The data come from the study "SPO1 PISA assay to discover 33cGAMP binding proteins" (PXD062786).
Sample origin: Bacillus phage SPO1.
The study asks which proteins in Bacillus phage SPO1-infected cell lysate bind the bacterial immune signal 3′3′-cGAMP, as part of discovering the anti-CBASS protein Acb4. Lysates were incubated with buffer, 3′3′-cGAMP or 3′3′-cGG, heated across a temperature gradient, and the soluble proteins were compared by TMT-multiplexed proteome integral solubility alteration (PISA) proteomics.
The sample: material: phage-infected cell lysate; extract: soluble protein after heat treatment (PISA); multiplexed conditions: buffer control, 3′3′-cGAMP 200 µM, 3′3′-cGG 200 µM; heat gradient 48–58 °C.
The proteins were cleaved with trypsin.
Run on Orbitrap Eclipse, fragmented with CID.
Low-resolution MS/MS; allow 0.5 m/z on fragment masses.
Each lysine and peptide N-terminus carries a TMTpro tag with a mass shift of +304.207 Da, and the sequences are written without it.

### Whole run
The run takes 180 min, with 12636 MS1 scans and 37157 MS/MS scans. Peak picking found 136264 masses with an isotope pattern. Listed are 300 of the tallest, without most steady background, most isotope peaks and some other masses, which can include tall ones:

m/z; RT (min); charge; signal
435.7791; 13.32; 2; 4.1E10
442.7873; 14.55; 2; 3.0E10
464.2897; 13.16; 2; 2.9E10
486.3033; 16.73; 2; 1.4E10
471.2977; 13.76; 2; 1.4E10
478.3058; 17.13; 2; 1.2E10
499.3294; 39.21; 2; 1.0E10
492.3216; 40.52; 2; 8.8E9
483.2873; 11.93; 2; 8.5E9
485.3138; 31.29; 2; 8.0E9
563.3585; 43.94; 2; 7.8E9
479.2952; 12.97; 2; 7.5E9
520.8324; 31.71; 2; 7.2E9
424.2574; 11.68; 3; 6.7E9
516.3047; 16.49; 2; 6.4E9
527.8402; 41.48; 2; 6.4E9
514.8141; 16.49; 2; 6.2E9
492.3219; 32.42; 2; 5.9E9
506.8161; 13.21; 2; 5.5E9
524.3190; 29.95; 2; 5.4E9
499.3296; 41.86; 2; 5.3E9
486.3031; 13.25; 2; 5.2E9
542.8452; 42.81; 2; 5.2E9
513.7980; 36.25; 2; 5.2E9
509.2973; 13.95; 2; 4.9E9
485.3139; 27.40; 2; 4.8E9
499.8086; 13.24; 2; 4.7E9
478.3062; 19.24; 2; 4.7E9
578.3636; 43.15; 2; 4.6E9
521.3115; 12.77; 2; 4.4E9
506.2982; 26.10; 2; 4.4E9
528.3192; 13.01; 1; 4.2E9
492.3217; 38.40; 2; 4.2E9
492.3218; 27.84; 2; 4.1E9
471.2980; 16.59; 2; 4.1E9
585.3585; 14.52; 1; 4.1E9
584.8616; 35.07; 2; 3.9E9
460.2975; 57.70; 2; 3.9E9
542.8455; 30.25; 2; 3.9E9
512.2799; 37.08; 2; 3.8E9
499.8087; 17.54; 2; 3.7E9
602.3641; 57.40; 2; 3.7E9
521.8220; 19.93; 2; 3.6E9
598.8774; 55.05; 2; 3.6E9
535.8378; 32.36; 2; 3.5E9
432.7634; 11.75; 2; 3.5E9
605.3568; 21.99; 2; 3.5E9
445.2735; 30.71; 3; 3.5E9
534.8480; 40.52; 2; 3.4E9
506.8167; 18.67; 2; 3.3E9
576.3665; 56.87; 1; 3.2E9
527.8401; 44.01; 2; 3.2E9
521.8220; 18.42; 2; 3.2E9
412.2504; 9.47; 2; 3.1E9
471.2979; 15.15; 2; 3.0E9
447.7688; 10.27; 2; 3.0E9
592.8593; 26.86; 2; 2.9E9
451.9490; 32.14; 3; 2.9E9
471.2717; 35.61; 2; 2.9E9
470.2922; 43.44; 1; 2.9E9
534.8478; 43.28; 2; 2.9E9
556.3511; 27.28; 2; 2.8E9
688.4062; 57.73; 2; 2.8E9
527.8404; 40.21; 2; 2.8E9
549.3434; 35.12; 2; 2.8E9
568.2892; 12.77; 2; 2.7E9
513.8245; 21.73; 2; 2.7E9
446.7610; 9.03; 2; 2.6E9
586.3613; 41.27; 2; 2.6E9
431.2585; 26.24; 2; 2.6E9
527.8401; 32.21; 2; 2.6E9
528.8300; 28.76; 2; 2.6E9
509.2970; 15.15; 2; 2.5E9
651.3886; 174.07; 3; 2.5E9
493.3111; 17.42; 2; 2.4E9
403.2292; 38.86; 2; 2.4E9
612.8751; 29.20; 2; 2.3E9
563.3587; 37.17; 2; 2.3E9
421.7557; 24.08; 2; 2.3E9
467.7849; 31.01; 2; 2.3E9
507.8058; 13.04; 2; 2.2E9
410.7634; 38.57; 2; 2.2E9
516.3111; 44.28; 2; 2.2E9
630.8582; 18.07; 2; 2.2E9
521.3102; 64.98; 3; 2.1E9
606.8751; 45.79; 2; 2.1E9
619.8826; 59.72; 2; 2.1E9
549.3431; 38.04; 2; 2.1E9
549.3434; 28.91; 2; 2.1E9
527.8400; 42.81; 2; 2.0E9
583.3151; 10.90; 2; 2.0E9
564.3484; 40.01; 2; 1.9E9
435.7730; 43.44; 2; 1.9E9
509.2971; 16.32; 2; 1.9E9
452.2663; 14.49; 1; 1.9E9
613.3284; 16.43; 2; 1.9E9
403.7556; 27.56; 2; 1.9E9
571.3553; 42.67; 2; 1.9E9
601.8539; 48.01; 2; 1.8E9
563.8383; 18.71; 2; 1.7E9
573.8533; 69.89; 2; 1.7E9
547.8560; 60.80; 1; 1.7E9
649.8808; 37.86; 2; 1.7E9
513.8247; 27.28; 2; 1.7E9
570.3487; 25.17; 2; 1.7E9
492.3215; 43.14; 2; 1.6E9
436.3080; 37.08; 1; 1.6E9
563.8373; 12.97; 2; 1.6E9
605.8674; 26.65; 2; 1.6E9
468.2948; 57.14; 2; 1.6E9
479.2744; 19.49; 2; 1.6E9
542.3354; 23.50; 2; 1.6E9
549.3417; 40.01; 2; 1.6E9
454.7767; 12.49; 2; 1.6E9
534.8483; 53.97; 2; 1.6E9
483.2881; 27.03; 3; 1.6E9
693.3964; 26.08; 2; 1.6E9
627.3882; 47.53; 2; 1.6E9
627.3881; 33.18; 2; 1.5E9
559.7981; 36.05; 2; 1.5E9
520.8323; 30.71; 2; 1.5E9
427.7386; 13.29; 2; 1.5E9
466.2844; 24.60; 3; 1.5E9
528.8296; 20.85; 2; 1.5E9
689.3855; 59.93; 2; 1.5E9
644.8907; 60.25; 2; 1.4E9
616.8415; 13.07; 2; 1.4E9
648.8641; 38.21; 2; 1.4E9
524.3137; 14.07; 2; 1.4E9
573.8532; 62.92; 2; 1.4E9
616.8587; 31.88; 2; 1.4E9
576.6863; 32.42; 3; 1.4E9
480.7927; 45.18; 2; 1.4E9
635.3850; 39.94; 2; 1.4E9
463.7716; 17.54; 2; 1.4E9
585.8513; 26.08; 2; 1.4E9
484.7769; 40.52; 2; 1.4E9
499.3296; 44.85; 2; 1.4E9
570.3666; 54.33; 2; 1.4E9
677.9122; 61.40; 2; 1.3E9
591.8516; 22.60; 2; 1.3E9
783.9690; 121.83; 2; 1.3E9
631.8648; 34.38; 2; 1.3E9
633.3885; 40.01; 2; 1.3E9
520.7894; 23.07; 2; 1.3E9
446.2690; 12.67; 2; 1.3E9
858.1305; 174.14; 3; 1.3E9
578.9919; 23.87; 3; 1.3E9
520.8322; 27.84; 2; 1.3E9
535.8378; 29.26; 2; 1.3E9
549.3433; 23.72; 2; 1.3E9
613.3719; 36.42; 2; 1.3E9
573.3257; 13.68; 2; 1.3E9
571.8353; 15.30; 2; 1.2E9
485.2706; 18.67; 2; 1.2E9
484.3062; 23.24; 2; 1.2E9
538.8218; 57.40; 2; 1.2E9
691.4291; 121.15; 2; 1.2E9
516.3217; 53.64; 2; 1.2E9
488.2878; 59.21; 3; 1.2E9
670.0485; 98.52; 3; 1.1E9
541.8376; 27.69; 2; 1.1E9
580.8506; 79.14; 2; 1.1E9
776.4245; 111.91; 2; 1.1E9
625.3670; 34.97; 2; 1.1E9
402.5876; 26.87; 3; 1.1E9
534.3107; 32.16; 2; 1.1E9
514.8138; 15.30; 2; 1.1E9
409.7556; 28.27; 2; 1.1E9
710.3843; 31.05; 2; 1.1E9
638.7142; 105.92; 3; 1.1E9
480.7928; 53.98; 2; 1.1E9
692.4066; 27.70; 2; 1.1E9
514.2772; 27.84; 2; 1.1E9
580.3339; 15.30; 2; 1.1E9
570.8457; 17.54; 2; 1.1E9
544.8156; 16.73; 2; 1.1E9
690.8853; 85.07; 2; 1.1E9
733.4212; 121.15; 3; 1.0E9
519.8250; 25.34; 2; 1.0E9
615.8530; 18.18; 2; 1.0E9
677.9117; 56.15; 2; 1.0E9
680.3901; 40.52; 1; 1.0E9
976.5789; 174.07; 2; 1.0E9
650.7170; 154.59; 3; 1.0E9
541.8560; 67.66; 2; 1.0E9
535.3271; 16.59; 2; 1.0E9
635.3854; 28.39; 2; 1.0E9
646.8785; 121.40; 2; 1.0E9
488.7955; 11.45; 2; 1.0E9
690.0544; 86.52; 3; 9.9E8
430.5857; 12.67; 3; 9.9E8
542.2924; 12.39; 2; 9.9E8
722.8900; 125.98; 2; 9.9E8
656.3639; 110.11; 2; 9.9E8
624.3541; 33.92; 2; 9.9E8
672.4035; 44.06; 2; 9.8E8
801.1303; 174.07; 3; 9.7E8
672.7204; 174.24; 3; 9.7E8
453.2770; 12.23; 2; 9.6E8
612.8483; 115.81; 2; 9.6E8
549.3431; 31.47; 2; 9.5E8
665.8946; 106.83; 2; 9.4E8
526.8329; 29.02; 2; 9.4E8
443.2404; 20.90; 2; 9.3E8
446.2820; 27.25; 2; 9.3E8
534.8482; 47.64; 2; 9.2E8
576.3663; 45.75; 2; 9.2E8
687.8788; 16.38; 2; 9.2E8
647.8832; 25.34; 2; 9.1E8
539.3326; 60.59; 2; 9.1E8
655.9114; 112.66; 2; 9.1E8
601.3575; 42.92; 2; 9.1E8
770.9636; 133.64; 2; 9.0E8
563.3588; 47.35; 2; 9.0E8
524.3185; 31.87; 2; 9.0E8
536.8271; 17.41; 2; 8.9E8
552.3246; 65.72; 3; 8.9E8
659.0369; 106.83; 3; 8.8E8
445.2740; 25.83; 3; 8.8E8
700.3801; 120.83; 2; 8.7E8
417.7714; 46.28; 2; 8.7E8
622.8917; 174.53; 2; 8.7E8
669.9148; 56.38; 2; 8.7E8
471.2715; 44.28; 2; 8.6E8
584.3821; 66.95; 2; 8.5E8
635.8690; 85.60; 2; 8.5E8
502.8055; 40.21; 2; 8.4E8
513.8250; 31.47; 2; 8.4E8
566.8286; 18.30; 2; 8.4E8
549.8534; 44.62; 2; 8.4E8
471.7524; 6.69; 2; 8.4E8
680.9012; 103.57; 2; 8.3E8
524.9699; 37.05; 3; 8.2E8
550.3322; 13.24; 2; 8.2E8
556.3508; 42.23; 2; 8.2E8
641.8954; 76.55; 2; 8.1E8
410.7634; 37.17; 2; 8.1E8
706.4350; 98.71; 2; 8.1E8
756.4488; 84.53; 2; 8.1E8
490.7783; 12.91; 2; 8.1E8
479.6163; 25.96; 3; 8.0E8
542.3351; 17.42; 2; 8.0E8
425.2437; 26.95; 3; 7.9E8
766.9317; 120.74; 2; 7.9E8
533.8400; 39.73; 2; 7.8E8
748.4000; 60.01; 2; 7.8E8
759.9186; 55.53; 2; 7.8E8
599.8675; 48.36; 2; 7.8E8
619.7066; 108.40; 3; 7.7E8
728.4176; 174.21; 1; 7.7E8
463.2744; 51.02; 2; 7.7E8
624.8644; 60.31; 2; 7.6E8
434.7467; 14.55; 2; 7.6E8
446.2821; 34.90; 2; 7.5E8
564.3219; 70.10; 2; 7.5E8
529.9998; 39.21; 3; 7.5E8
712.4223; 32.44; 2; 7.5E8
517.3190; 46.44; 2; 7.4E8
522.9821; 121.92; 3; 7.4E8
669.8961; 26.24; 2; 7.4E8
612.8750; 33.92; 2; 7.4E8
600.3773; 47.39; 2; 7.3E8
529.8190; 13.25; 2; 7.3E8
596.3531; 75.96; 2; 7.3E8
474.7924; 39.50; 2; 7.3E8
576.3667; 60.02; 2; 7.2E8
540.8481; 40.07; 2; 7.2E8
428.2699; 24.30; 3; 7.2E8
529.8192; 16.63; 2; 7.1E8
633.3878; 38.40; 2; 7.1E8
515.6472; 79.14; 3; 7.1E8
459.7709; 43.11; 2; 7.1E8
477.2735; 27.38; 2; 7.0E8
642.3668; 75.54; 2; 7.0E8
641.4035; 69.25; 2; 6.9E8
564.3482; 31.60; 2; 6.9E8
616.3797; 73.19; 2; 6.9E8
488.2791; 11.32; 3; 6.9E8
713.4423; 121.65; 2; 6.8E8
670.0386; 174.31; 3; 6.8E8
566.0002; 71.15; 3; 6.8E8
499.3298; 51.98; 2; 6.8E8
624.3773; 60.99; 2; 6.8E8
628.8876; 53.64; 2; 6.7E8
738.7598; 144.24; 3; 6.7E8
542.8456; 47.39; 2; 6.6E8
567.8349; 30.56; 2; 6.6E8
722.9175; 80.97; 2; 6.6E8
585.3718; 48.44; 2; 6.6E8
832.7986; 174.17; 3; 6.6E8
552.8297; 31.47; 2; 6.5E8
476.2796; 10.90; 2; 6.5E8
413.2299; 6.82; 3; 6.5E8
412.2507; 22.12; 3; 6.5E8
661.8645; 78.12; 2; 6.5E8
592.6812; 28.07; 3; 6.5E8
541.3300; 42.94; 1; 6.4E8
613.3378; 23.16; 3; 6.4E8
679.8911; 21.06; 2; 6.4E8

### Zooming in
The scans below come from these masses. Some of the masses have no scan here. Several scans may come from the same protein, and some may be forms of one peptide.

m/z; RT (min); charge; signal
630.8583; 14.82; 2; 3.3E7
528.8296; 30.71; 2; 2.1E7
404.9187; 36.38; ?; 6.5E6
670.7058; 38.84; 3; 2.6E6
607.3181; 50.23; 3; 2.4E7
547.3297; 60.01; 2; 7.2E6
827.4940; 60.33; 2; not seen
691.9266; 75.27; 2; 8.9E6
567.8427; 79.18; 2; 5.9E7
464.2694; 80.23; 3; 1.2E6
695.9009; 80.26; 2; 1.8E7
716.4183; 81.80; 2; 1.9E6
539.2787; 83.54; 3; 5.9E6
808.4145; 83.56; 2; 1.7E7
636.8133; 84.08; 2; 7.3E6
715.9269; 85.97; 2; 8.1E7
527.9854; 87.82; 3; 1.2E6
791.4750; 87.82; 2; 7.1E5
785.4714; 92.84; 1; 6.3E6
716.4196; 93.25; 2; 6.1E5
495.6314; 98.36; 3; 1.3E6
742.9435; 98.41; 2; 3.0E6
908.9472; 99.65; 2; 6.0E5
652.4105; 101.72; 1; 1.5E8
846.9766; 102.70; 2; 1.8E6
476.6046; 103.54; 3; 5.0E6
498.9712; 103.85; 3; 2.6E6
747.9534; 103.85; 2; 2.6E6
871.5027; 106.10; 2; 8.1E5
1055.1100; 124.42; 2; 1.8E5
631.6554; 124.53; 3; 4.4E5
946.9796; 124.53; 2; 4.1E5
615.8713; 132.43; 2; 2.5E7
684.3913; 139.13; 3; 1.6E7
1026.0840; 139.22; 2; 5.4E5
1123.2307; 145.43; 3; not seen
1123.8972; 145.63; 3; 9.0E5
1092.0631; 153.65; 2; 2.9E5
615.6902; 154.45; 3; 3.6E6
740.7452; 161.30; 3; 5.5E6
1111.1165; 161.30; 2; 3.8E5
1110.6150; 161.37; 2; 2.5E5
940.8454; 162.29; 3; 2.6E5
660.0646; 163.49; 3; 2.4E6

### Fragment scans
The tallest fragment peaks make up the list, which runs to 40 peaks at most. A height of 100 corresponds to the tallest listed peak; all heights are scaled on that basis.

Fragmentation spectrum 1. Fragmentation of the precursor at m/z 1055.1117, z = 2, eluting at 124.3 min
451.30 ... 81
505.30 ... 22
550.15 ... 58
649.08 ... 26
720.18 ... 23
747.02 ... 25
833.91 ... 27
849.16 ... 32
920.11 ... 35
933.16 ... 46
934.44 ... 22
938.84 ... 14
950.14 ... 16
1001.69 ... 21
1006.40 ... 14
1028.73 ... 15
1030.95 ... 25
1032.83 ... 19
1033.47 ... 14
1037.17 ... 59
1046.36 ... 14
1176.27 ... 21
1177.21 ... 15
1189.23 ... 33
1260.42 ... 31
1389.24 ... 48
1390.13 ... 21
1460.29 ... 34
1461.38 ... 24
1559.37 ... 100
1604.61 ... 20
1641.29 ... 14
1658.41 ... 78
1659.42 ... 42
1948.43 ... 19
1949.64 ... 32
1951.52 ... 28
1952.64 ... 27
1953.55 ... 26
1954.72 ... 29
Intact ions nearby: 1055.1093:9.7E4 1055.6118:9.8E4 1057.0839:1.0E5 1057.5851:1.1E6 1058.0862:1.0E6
Peak assignments: 451.30 = y1; 550.15 = y2; 649.08 = y3; 720.18 = y4; 747.02 = b4; 849.16 = y5; 920.11 = y6; 933.16 = b6; 1176.27 = y8; 1177.21 = y8 13C; 1189.23 = b8; 1260.42 = b9; 1389.24 = b10; 1390.13 = b10 13C; 1460.29 = b11; 1461.38 = b11 13C; 1559.37 = b12; 1604.61 = y12; 1658.41 = b13; 1659.42 = b13 13C
Putative peptide: SINQSVQQAEAVVK
Conf.: confident, 99%
Lower-ranked matches: n/a

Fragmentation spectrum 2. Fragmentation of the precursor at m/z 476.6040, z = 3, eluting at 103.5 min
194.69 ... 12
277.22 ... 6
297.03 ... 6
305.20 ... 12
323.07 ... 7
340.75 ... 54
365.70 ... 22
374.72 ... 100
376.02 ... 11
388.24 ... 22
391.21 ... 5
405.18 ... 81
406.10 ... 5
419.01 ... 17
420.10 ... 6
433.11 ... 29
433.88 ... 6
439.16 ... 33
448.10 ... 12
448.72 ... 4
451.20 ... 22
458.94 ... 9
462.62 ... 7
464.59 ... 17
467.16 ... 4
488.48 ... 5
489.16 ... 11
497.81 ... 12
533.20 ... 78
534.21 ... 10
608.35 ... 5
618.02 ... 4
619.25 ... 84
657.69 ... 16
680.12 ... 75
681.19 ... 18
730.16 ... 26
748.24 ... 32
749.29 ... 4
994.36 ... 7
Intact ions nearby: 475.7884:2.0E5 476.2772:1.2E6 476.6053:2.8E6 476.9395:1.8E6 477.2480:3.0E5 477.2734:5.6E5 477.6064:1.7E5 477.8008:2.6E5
Peak assignments: 340.75 = y3^2+; 365.70 = b4-H2O^2+; 374.72 = b4^2+; 405.18 = a1 or y4^2+; 433.11 = b1; 439.16 = b5^2+; 451.20 = y1; 462.62 = y5^2+; 489.16 = b6^2+ or y6-H2O^2+; 619.25 = b3; 680.12 = y3; 681.19 = y3 13C; 730.16 = b4-H2O; 748.24 = b4; 749.29 = b4 13C
Putative peptide: QADEQTK
Conf.: confident, 98%
Lower-ranked matches: n/a

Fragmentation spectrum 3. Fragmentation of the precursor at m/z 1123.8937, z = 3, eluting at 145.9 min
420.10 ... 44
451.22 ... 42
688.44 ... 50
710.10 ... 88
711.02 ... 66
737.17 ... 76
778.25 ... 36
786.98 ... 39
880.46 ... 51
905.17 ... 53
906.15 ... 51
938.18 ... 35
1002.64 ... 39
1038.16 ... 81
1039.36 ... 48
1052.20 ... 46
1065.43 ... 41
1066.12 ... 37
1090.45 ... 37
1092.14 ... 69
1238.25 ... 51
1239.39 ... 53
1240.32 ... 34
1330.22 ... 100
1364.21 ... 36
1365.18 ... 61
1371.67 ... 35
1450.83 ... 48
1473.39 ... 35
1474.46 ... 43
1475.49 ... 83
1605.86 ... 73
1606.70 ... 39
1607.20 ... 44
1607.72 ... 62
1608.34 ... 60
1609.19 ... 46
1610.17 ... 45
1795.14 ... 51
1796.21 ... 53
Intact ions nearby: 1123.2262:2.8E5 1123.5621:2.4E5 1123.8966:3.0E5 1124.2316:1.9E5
Peak assignments: 420.10 = b1; 451.22 = y1; 710.10 = y4; 880.46 = y14^2+; 905.17 = b6; 938.18 = y15^2+; 1002.64 = y16^2+; 1038.16 = y7; 1065.43 = b17^2+; 1238.25 = y9; 1364.21 = b10; 1474.46 = y25^2+; 1608.34 = b12; 1609.19 = b12 13C
Putative peptide: DGSIVEWTGDEDADTPHSITNITSAK selected as M+2
Conf.: leaning, 80%
Lower-ranked matches: DGSIVEWTGDEDADTPHSITN[Deamidated]ITSAK selected as M+1 (doubtful, 10%)
A deamidated peptide is hard to tell from a heavier isotope of the unmodified one.

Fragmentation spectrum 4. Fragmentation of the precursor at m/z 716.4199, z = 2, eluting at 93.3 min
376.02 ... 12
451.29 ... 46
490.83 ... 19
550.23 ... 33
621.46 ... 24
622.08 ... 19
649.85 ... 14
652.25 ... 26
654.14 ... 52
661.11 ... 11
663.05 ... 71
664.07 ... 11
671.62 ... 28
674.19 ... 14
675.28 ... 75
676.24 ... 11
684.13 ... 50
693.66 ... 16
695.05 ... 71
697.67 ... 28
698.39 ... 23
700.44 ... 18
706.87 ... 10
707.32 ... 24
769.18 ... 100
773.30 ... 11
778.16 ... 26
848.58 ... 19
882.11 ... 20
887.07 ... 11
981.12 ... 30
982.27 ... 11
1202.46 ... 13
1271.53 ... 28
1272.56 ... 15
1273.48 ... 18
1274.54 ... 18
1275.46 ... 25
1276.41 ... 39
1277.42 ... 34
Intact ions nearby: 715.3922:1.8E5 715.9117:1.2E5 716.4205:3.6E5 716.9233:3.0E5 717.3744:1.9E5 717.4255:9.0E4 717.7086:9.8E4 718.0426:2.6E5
Peak assignments: 376.02 = b1; 451.29 = y1; 550.23 = y2; 654.14 = b3; 663.05 = y3; 664.07 = y3 13C; 707.32 = parent-H2O^2+; 769.18 = b4; 778.16 = y4; 882.11 = b5; 981.12 = b6; 982.27 = b6 13C
Putative peptide: AYN[Deamidated]DIVK
Conf.: fairly confident, 95%
Lower-ranked matches: n/a

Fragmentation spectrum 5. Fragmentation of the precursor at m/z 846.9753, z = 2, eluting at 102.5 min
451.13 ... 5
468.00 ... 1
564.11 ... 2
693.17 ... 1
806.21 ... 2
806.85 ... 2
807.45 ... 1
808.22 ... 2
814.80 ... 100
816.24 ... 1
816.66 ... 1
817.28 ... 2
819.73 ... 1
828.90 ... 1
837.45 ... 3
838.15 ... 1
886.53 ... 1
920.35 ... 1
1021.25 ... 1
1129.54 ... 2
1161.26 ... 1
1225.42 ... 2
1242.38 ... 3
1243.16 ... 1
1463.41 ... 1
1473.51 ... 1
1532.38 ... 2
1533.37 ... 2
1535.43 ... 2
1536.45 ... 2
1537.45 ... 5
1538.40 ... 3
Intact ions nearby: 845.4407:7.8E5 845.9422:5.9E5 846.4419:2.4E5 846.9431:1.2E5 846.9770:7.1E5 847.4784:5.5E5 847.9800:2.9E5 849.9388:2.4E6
Peak assignments: 451.13 = y1; 468.00 = b1; 564.11 = y2; 693.17 = y3; 1242.38 = b8
Putative peptide: YGM[Oxidation]TINELK
Conf.: fairly confident, 90%
Lower-ranked matches: n/a

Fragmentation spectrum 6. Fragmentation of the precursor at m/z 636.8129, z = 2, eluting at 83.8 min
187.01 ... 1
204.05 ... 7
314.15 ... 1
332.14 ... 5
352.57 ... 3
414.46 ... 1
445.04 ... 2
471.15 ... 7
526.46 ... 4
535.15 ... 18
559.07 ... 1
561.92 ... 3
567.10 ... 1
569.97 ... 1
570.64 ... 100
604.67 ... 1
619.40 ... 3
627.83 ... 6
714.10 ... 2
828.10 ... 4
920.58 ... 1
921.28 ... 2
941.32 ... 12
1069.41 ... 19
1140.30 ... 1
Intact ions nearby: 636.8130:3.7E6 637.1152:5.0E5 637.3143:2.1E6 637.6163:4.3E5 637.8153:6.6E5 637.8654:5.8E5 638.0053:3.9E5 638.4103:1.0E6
Peak assignments: 204.05 = y2; 332.14 = y3; 567.10 = b2; 627.83 = parent-H2O^2+; 828.10 = b4; 941.32 = b5; 1069.41 = b6; 1140.30 = b7
Putative peptide: DM[Oxidation]FNLQAN
Conf.: confident, 99%
Lower-ranked matches: n/a

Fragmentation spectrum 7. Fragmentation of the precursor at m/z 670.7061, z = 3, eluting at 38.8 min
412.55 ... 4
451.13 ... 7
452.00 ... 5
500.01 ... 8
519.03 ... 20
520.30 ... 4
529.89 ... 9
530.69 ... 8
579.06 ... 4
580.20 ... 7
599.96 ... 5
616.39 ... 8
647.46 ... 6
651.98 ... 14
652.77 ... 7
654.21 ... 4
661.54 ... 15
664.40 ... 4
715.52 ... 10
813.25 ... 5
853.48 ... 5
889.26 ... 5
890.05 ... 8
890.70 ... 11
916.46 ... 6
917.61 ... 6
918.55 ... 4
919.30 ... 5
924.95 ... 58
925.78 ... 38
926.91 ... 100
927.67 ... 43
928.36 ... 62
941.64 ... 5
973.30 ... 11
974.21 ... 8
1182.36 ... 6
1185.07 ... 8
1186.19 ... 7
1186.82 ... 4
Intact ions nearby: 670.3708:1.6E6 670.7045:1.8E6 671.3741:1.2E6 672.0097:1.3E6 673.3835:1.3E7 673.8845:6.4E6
Peak assignments: nothing assigned
Putative peptide: unassigned

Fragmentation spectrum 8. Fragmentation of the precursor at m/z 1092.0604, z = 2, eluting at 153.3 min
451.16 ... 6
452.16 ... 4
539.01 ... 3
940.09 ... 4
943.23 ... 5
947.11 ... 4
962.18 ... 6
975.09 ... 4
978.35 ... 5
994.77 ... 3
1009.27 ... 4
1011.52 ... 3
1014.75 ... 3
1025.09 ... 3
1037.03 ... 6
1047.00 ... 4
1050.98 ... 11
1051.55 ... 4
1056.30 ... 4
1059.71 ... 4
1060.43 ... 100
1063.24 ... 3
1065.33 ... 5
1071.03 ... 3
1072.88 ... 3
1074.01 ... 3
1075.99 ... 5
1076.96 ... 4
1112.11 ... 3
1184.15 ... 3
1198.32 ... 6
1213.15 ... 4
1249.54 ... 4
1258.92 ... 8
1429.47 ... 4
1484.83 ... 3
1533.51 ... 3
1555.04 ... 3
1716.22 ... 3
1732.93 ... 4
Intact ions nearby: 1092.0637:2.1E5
Peak assignments: 451.16 = y1; 539.01 = b2; 978.35 = b6-H2O; 1732.93 = b12
Putative peptide: M[Oxidation]SWSIADEYESLK
Conf.: tentative, 60%
Lower-ranked matches: n/a

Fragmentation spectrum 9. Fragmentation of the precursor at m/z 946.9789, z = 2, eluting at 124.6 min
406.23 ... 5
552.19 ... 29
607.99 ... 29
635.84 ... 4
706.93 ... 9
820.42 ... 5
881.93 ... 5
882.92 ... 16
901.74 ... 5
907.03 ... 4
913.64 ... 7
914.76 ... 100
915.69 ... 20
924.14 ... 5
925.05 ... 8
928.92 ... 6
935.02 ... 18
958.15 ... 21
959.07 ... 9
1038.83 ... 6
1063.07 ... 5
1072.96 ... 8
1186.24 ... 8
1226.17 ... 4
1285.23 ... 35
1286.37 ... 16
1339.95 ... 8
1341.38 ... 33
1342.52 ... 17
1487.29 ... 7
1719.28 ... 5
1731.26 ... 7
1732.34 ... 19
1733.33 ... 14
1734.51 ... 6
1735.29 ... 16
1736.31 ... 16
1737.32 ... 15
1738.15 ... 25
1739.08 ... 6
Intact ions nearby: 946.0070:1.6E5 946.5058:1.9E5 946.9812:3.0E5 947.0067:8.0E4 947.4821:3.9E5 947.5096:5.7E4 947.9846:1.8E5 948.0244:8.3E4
Peak assignments: 552.19 = y4; 607.99 = b3; 706.93 = b4; 820.42 = b5; 935.02 = b6; 958.15 = y7; 959.07 = y7 13C; 1063.07 = b7; 1186.24 = y9; 1226.17 = b8; 1285.23 = y10; 1286.37 = y10 13C; 1341.38 = b9; 1342.52 = b9 13C; 1487.29 = y12
Putative peptide: TSDVIDQYDTYIR
Conf.: confident, 99%
Lower-ranked matches: n/a

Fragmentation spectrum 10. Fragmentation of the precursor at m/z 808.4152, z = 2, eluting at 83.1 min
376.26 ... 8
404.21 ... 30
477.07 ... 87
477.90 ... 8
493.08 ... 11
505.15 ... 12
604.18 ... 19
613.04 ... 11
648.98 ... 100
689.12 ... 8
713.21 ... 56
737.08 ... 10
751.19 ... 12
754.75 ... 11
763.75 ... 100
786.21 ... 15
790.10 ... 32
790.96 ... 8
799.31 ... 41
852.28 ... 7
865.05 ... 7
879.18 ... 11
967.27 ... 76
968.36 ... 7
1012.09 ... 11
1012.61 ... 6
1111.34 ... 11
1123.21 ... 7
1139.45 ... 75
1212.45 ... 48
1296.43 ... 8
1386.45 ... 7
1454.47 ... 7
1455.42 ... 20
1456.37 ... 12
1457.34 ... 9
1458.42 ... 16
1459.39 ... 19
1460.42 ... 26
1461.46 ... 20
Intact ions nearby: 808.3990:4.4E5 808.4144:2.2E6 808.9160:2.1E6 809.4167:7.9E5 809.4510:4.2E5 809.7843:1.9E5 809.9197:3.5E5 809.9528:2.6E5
Peak assignments: 376.26 = a1; 404.21 = b1; 477.07 = y5 or a2; 505.15 = b2; 604.18 = b3; 648.98 = y7; 751.19 = b4; 799.31 = parent-H2O^2+; 852.28 = b5; 865.05 = y9; 967.27 = b6; 968.36 = b6 13C; 1012.09 = y10; 1111.34 = y11; 1139.45 = b8; 1212.45 = y12
Putative peptide: VTVFTDGDGGTSR
Conf.: confident, 99%
Lower-ranked matches: n/a

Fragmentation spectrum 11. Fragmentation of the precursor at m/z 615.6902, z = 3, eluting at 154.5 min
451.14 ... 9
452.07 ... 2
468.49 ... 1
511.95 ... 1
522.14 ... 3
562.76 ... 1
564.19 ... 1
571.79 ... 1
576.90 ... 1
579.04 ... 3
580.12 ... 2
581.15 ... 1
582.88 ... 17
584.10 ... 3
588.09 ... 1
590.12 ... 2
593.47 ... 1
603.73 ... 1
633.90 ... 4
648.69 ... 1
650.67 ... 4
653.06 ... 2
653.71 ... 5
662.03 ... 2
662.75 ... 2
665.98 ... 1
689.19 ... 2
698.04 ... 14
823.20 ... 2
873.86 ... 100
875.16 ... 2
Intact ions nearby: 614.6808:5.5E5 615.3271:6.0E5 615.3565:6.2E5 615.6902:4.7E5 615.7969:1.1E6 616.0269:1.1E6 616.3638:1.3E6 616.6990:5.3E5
Peak assignments: 451.14 = y1; 452.07 = y1 13C; 522.14 = y2; 579.04 = y3; 590.12 = b7^2+; 633.90 = b8^2+; 653.06 = b9-H2O^2+; 698.04 = b10^2+
Putative peptide: IEYILQDSGAK
Conf.: fairly confident, 90%
Lower-ranked matches: n/a

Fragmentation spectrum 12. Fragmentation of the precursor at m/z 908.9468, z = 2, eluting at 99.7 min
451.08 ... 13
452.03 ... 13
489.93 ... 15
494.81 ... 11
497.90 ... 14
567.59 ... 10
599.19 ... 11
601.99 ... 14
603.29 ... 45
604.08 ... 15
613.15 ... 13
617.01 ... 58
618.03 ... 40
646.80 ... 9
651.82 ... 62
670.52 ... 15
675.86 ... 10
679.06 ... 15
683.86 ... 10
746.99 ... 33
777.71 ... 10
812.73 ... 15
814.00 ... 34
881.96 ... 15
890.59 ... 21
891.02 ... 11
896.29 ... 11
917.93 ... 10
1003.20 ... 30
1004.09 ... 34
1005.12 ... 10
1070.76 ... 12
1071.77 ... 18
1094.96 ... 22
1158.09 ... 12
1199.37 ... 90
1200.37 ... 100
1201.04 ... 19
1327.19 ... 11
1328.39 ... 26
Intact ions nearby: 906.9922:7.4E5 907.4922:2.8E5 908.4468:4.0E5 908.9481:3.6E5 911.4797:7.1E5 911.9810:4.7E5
Peak assignments: nothing assigned
Putative peptide: no reliable match

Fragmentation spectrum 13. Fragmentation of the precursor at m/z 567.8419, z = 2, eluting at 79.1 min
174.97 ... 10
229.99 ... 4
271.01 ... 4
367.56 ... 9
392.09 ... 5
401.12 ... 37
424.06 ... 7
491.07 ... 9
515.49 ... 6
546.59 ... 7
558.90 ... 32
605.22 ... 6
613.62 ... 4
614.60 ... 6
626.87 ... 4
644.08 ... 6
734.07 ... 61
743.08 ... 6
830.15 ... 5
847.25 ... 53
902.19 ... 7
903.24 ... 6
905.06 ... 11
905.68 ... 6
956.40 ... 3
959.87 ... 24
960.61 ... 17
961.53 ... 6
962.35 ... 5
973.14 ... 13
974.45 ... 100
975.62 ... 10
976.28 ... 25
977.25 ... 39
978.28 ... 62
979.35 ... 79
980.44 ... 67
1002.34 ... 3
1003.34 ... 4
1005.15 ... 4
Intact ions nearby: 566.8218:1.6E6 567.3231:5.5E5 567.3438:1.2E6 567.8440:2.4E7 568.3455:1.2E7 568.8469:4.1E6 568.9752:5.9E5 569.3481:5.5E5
Peak assignments: 174.97 = y1; 271.01 = y2-NH3; 392.09 = b1; 401.12 = y3; 491.07 = b2; 558.90 = parent-H2O^2+; 605.22 = b3; 644.08 = y5; 734.07 = b4; 743.08 = y6; 830.15 = b5-NH3; 847.25 = b5; 960.61 = b6; 961.53 = b6 13C
Putative peptide: SVNELIR
Conf.: confident, 99%
Lower-ranked matches: n/a

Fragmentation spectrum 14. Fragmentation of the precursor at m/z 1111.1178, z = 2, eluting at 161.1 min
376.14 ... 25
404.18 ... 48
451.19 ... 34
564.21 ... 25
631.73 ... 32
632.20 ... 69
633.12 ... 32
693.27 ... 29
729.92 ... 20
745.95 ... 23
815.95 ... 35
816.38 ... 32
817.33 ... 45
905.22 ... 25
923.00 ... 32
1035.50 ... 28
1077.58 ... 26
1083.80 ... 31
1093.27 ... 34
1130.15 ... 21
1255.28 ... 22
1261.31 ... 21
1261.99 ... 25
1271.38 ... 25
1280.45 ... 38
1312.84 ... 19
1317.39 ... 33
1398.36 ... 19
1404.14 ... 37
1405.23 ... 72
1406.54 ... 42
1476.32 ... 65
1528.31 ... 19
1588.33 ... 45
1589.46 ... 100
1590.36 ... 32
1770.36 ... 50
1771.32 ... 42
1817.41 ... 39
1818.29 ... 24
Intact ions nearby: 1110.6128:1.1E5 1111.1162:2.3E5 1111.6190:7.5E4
Peak assignments: 376.14 = a1; 404.18 = b1; 451.19 = y1; 564.21 = y2; 632.20 = b3; 633.12 = b3 13C; 693.27 = y3; 816.38 = b5; 905.22 = y5-H2O; 1317.39 = y9; 1398.36 = b11
Putative peptide: VLDLASGSSYTEELK selected as M+1
Conf.: confident, 99%
Lower-ranked matches: n/a

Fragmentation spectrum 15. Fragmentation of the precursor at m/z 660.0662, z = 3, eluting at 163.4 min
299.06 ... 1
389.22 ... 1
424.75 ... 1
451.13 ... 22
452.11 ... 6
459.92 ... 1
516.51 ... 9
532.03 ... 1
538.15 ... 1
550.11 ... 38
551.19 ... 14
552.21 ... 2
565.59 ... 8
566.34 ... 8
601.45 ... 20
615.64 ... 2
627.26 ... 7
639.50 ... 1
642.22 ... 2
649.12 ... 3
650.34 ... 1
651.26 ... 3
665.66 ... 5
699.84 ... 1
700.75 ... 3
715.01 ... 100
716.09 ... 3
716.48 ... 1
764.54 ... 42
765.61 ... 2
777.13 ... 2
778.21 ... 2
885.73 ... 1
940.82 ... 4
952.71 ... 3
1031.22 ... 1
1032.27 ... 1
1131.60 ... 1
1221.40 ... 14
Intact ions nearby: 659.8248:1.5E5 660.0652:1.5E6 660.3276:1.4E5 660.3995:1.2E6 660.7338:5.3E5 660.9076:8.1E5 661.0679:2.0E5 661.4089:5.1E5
Peak assignments: 451.13 = y1; 452.11 = y1 13C; 516.51 = b7^2+; 550.11 = y2; 551.19 = y2 13C; 565.59 = b8^2+; 601.45 = b9^2+; 649.12 = y3; 665.66 = b10^2+; 715.01 = b11^2+; 764.54 = b12^2+; 777.13 = y4
Putative peptide: NLEAGEIVAQVVK
Conf.: confident, 99%
Lower-ranked matches: n/a

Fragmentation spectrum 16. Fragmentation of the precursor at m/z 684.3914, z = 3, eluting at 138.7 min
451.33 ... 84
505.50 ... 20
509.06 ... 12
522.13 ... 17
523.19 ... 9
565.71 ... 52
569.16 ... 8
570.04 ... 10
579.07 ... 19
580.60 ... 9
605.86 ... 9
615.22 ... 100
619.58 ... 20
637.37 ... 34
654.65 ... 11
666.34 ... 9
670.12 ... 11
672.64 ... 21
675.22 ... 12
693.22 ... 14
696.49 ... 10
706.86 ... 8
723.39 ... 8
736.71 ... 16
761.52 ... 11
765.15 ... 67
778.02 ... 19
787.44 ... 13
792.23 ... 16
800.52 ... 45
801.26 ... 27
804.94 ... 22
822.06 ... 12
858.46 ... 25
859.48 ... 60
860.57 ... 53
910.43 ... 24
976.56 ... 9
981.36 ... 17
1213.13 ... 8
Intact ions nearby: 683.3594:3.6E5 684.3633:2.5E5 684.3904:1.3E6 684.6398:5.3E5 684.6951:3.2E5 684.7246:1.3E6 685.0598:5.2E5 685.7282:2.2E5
Peak assignments: 451.33 = y1; 522.13 = y2; 565.71 = b8^2+; 579.07 = y3; 615.22 = b9^2+; 675.22 = y4-H2O; 693.22 = y4; 696.49 = y11^2+; 736.71 = b11^2+; 765.15 = b12^2+; 800.52 = b13^2+ or y13-H2O^2+; 822.06 = y5
Putative peptide: ELLNGADLVENGAK
Conf.: fairly confident, 90%
Lower-ranked matches: n/a

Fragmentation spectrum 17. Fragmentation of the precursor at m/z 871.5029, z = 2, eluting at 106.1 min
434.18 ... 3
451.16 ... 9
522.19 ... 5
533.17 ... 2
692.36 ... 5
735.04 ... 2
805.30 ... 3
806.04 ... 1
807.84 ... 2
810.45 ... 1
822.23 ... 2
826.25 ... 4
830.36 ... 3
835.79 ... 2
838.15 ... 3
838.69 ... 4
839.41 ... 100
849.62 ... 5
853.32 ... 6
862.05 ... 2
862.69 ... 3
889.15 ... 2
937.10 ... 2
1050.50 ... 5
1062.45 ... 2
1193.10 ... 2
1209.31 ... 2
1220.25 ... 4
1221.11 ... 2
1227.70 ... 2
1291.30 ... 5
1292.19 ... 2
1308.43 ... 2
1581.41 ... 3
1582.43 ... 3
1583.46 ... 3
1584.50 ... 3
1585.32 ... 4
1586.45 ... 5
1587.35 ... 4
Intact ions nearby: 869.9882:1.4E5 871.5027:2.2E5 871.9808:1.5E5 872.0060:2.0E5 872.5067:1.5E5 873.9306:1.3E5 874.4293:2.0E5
Peak assignments: 451.16 = y1; 522.19 = y2; 533.17 = b2; 692.36 = y4; 805.30 = y5; 937.10 = b6; 1050.50 = b7; 1062.45 = y8; 1308.43 = y10
Putative peptide: EVM[Oxidation]GAELGIAK
Conf.: confident, 99%
Lower-ranked matches: n/a

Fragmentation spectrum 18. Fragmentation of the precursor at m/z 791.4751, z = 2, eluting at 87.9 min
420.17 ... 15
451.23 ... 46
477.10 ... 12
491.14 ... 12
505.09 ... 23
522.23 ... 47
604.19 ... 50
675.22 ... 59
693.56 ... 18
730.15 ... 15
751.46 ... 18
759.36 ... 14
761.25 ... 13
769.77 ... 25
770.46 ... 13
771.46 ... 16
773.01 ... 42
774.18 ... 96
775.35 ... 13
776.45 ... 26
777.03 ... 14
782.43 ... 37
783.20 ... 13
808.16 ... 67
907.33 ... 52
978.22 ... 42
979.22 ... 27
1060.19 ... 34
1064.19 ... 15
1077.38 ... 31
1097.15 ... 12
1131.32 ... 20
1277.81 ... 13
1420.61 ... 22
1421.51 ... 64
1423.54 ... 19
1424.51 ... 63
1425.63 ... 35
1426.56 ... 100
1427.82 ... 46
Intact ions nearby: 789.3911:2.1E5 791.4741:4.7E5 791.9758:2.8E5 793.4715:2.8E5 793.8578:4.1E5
Peak assignments: 451.23 = y1; 477.10 = a2; 505.09 = b2; 522.23 = y2; 604.19 = b3; 675.22 = b4; 751.46 = y4; 774.18 = b5; 775.35 = b5 13C; 782.43 = parent-H2O^2+; 808.16 = y5; 907.33 = y6; 978.22 = y7; 979.22 = y7 13C; 1060.19 = b8; 1077.38 = y8; 1131.32 = b9
Putative peptide: SIVAVGNDAK
Conf.: confident, 99%
Lower-ranked matches: n/a

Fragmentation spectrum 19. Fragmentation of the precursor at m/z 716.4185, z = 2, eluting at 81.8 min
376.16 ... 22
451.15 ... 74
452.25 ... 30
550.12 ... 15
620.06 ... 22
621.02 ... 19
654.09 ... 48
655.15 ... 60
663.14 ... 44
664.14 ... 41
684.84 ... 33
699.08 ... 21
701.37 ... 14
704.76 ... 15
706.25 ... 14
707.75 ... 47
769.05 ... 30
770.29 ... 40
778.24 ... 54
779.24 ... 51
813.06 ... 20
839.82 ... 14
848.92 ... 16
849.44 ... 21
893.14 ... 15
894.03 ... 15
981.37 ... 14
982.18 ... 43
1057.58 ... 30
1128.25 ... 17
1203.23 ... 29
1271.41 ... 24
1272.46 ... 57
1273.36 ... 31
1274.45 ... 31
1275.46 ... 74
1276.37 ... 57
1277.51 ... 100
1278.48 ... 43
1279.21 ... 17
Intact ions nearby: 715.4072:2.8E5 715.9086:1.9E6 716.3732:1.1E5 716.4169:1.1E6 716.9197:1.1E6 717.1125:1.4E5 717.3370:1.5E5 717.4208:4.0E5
The same precursor as scan 4, but 11 min earlier. Recurring here: that scan's b1, b3, b4, b6, y1, y2, y3 and y4.
Peak assignments: 376.16 = b1; 451.15 = y1; 452.25 = y1 13C; 550.12 = y2; 654.09 = b3; 663.14 = y3; 769.05 = b4; 778.24 = y4; 893.14 = y5; 981.37 = b6
Putative peptide: AYN[Deamidated]DIVK
Conf.: confident, 99%
Lower-ranked matches: n/a

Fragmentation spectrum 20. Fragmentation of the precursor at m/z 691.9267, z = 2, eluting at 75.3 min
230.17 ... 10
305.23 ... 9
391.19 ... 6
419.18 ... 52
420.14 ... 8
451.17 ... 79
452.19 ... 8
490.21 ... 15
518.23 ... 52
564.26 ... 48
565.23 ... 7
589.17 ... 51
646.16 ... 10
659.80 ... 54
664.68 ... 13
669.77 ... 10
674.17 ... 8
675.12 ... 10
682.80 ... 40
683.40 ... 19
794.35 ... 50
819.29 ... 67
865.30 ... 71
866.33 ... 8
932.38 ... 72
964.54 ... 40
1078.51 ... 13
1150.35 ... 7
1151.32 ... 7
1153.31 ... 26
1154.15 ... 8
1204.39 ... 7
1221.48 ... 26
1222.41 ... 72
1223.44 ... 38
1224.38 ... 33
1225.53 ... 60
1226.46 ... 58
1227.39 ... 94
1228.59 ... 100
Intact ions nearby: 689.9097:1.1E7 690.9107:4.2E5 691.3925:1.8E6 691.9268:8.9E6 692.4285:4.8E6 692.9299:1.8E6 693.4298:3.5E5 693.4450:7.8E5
Peak assignments: 391.19 = a1; 419.18 = b1; 420.14 = b1 13C; 451.17 = y1; 452.19 = y1 13C; 490.21 = a2; 518.23 = b2; 564.26 = y2; 565.23 = y2 13C; 589.17 = b3; 682.80 = parent-H2O^2+; 794.35 = y4; 819.29 = b5; 865.30 = y5; 866.33 = y5 13C; 932.38 = b6; 964.54 = y6
Putative peptide: NVATEIK
Conf.: leaning, 75%
Lower-ranked matches: n/a

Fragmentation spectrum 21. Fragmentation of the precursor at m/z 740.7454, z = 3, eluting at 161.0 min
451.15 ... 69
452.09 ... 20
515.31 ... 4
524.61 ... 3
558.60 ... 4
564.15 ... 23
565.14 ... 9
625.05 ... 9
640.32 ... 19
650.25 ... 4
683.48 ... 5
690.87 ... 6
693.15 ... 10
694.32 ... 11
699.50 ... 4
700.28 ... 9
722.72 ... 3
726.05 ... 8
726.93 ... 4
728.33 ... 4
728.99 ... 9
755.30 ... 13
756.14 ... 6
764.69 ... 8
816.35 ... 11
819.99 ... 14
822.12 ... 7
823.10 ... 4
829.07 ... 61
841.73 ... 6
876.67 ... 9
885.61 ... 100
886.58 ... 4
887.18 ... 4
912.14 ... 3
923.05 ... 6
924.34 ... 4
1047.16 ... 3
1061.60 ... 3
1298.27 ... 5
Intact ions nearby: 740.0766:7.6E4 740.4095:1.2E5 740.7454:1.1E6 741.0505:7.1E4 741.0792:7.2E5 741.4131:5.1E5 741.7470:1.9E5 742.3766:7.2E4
Peak assignments: 451.15 = y1; 452.09 = y1 13C; 558.60 = b9-H2O^2+; 564.15 = y2; 565.14 = y2 13C; 640.32 = b10-H2O^2+; 650.25 = y9-H2O^2+; 690.87 = b11-H2O^2+; 693.15 = y3; 694.32 = y10-NH3^2+ or y10-H2O^2+; 700.28 = b11^2+; 755.30 = b12-H2O^2+; 816.35 = b5; 819.99 = b13-H2O^2+; 822.12 = y4; 823.10 = y4 13C; 829.07 = b13^2+; 876.67 = b14-H2O^2+ or b14-NH3^2+; 885.61 = b14^2+; 1047.16 = b8
Putative peptide: VLDLASGSSYTEELK
Conf.: confident, 99%
Lower-ranked matches: n/a

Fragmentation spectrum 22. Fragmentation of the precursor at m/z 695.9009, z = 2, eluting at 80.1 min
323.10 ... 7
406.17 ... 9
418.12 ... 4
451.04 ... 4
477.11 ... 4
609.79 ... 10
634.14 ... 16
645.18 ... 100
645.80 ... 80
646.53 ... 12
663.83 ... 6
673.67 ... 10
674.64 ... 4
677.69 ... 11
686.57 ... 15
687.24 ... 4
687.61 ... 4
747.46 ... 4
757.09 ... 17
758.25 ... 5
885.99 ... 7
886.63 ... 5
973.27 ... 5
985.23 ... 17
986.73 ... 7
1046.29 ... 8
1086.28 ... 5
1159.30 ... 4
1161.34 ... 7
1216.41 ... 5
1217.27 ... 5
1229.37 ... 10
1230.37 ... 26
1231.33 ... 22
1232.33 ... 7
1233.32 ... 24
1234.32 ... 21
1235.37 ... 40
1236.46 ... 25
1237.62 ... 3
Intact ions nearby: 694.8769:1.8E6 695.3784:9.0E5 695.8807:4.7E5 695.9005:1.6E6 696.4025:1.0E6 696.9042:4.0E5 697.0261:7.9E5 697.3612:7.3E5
Peak assignments: 406.17 = b1; 477.11 = a2; 634.14 = b3; 686.57 = parent-H2O^2+; 757.09 = y8; 758.25 = y8 13C; 985.23 = y10; 1046.29 = b8; 1159.30 = b9; 1216.41 = b10
Putative peptide: TVEINAGGIGR
Conf.: confident, 99%
Lower-ranked matches: n/a

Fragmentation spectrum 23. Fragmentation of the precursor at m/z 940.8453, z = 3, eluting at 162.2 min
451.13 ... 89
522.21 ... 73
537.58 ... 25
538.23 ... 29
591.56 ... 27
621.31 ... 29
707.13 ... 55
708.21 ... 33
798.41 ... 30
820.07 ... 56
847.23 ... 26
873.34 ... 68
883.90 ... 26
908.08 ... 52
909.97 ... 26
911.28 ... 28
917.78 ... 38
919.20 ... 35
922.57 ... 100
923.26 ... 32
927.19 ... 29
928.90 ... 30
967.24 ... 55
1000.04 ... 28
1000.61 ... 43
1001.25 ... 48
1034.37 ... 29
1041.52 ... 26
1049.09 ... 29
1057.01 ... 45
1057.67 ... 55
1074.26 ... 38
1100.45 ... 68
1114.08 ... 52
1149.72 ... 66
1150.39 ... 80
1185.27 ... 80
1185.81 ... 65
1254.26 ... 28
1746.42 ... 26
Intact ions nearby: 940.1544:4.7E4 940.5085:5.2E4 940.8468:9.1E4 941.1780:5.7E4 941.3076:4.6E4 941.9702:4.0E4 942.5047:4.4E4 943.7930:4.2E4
Peak assignments: nothing assigned
Putative peptide: not identified

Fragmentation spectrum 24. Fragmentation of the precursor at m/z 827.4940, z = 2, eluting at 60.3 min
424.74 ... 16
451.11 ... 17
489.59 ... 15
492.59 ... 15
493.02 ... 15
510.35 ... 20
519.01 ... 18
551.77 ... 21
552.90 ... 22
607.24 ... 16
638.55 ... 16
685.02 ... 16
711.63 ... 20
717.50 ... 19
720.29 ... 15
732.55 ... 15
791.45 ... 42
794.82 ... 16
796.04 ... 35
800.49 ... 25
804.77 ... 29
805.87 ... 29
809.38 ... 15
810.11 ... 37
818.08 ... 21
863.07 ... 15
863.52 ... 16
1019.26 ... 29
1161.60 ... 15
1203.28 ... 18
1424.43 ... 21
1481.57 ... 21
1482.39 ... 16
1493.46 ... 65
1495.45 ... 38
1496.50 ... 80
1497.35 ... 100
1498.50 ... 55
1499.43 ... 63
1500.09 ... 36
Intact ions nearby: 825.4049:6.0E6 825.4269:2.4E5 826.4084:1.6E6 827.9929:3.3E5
Peak assignments: 451.11 = y1; 510.35 = y6^2+; 607.24 = y2; 720.29 = y3; 791.45 = y4; 818.08 = parent-H2O^2+; 863.07 = b6; 1019.26 = y6 or a8; 1203.28 = b9
Putative peptide: GGSEVEALRK
Conf.: fairly confident, 90%
Lower-ranked matches: n/a

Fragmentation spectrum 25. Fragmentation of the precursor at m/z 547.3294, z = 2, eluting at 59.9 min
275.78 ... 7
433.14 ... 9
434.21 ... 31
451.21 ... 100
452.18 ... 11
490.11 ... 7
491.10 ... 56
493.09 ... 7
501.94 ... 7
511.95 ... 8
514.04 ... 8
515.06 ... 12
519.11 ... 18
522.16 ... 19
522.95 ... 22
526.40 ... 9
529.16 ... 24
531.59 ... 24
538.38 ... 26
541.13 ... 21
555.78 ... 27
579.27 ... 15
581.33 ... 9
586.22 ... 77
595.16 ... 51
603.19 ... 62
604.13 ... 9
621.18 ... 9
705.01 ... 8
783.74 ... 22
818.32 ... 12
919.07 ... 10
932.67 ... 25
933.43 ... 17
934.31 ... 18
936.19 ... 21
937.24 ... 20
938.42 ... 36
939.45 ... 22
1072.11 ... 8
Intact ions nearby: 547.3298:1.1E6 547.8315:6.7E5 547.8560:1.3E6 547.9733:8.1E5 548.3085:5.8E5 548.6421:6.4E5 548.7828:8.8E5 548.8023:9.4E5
Peak assignments: 275.78 = y2; 490.11 = y4; 491.10 = b2; 538.38 = parent-H2O^2+; 586.22 = b3-H2O; 603.19 = y5; 818.32 = b5
Putative peptide: ADITITR
Conf.: leaning, 65%
Lower-ranked matches: n/a

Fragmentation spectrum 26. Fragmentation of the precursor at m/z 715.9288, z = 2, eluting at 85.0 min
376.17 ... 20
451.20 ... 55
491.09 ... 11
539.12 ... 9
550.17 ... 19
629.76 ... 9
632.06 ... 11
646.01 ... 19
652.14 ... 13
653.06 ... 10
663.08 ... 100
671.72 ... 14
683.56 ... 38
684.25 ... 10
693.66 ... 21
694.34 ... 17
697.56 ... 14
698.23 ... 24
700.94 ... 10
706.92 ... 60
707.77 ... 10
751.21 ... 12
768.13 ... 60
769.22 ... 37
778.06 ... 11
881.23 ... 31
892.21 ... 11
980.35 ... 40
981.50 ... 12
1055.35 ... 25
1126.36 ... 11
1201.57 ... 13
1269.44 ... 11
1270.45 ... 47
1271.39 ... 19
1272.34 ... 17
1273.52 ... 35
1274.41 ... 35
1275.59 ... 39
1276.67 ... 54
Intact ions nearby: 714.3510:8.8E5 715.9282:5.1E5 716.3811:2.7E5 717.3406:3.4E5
Against scan 19, this peptide measures about 0.98 Da lighter. Recurring here: that scan's b1, y1, y2 and y3.
Peak assignments: 376.17 = b1; 451.20 = y1; 539.12 = b2; 550.17 = y2; 663.08 = y3; 706.92 = parent-H2O^2+; 751.21 = b4-NH3; 768.13 = b4; 769.22 = b4 13C; 881.23 = b5; 892.21 = y5; 980.35 = b6; 981.50 = b6 13C; 1055.35 = y6
Putative peptide: AYNDIVK
Conf.: confident, 99%
Lower-ranked matches: n/a

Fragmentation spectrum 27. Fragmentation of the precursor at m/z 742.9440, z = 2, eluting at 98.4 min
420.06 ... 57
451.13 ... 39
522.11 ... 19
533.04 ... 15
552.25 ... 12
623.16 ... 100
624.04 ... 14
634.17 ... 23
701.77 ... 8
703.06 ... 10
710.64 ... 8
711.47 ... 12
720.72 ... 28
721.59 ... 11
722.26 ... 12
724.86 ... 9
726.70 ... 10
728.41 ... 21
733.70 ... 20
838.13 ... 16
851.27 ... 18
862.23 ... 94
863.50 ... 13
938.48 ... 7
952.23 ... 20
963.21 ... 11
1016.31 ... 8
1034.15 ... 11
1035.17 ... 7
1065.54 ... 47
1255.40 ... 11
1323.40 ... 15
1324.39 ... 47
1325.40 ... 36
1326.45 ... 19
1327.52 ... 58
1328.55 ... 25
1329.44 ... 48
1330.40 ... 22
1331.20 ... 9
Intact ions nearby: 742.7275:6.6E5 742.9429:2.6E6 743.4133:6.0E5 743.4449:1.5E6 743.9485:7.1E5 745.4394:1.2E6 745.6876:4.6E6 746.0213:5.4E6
Peak assignments: 420.06 = b1; 451.13 = y1; 522.11 = y2; 533.04 = b2; 623.16 = y3; 624.04 = y3 13C; 634.17 = b3; 733.70 = parent-H2O^2+; 851.27 = y5; 862.23 = b5; 952.23 = y6; 963.21 = b6; 1016.31 = b7-H2O; 1065.54 = y7
Putative peptide: DLTLDTAK
Conf.: confident, 98%
Lower-ranked matches: n/a

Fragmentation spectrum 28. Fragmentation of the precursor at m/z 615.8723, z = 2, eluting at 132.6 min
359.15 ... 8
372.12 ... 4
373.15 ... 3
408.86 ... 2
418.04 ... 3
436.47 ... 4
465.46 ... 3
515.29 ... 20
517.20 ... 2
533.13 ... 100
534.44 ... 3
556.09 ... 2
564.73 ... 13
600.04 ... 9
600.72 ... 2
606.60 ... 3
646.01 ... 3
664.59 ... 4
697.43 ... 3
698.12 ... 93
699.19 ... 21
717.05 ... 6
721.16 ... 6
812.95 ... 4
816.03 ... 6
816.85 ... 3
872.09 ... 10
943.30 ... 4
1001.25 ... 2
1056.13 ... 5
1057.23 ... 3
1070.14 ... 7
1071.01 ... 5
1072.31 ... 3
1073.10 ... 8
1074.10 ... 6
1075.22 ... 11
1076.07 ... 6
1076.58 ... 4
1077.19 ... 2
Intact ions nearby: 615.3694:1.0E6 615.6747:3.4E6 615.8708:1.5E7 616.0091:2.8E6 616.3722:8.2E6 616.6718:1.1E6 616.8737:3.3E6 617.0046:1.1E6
Peak assignments: 359.15 = y3; 418.04 = b1; 515.29 = b2-H2O; 533.13 = b2; 606.60 = parent-H2O^2+; 698.12 = y6; 699.19 = y6 13C; 872.09 = b5; 943.30 = b6
Putative peptide: LDPIEALR
Conf.: fairly confident, 90%
Lower-ranked matches: n/a

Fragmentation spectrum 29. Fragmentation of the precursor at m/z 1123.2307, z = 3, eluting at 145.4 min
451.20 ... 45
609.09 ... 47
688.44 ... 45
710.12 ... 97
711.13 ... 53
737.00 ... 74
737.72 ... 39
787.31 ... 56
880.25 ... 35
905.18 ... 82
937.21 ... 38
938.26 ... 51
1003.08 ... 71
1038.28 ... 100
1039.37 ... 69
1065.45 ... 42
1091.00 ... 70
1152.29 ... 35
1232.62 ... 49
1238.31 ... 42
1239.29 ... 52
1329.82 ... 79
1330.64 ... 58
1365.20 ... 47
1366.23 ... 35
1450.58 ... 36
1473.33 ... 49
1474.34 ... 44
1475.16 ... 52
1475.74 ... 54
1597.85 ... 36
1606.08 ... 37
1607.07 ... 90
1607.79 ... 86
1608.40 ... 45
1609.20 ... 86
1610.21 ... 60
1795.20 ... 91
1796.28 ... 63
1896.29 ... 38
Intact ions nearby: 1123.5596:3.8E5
Peak assignments: 451.20 = y1; 609.09 = y3; 710.12 = y4; 711.13 = y4 13C; 787.31 = y12^2+; 880.25 = y14^2+; 905.18 = b6; 937.21 = y6; 938.26 = y15^2+; 1038.28 = y7; 1039.37 = y7 13C; 1065.45 = b17^2+; 1238.31 = y9; 1329.82 = b22^2+; 1475.16 = y25^2+; 1608.40 = b12
Putative peptide: DGSIVEWTGDEDADTPHSITNITSAK
Conf.: confident, 99%
Lower-ranked matches: n/a

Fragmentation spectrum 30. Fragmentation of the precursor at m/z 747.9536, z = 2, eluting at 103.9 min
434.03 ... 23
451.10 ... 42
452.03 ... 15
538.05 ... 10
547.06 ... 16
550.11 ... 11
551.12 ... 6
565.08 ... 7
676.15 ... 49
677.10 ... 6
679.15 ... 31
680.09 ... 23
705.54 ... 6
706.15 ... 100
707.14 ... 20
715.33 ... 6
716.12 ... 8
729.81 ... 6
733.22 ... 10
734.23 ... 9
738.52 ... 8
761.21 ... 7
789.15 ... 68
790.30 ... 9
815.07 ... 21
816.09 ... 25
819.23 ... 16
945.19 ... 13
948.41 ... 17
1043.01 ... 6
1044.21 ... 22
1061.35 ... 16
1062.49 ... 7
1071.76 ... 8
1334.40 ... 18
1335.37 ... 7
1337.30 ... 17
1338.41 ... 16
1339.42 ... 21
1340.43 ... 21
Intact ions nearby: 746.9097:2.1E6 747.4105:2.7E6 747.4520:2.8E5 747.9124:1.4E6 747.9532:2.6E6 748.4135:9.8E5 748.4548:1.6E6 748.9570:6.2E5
Peak assignments: 434.03 = b1; 451.10 = y1; 452.03 = y1 13C; 538.05 = y2; 547.06 = b2; 676.15 = b3; 677.10 = b3 13C; 706.15 = y4; 707.14 = y4 13C; 761.21 = a4; 789.15 = b4; 790.30 = b4 13C; 819.23 = y5; 948.41 = y6; 1044.21 = b7; 1061.35 = y7; 1062.49 = y7 13C
Putative peptide: EIEIPASK
Conf.: confident, 99%
Lower-ranked matches: n/a

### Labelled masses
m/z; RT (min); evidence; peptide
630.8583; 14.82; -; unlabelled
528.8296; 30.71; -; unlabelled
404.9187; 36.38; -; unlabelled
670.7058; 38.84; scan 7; unlabelled
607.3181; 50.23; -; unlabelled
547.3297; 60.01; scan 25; ADITITR (uncertain)
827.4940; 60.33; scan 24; GGSEVEALRK
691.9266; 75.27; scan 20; NVATEIK (uncertain)
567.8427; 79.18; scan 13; SVNELIR
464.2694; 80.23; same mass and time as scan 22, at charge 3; TVEINAGGIGR
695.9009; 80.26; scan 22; TVEINAGGIGR
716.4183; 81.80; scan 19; AYN[Deamidated]DIVK
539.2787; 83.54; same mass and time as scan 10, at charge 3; VTVFTDGDGGTSR
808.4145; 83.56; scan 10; VTVFTDGDGGTSR
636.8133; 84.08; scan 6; DM[Oxidation]FNLQAN
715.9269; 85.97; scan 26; AYNDIVK
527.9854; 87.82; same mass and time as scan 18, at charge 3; SIVAVGNDAK
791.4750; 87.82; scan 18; SIVAVGNDAK
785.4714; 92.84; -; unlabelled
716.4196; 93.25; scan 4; AYN[Deamidated]DIVK
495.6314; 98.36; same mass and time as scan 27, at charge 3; DLTLDTAK
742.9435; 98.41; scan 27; DLTLDTAK
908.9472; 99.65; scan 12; unlabelled
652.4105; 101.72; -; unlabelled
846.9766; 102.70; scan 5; YGM[Oxidation]TINELK
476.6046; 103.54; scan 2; QADEQTK
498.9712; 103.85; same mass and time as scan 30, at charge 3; EIEIPASK
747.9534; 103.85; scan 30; EIEIPASK
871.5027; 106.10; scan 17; EVM[Oxidation]GAELGIAK
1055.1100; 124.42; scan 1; SINQSVQQAEAVVK
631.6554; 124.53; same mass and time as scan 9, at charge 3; TSDVIDQYDTYIR
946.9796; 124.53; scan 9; TSDVIDQYDTYIR
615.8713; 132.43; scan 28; LDPIEALR
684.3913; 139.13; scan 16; ELLNGADLVENGAK
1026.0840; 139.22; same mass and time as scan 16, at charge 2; ELLNGADLVENGAK
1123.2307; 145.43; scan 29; DGSIVEWTGDEDADTPHSITNITSAK
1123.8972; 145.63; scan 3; DGSIVEWTGDEDADTPHSITNITSAK selected as M+2 (uncertain)
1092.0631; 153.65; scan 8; M[Oxidation]SWSIADEYESLK (uncertain)
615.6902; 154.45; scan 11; IEYILQDSGAK
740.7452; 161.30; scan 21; VLDLASGSSYTEELK
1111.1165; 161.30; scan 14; VLDLASGSSYTEELK selected as M+1
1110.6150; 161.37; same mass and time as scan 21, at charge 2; VLDLASGSSYTEELK
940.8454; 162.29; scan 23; unlabelled
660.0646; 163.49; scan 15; NLEAGEIVAQVVK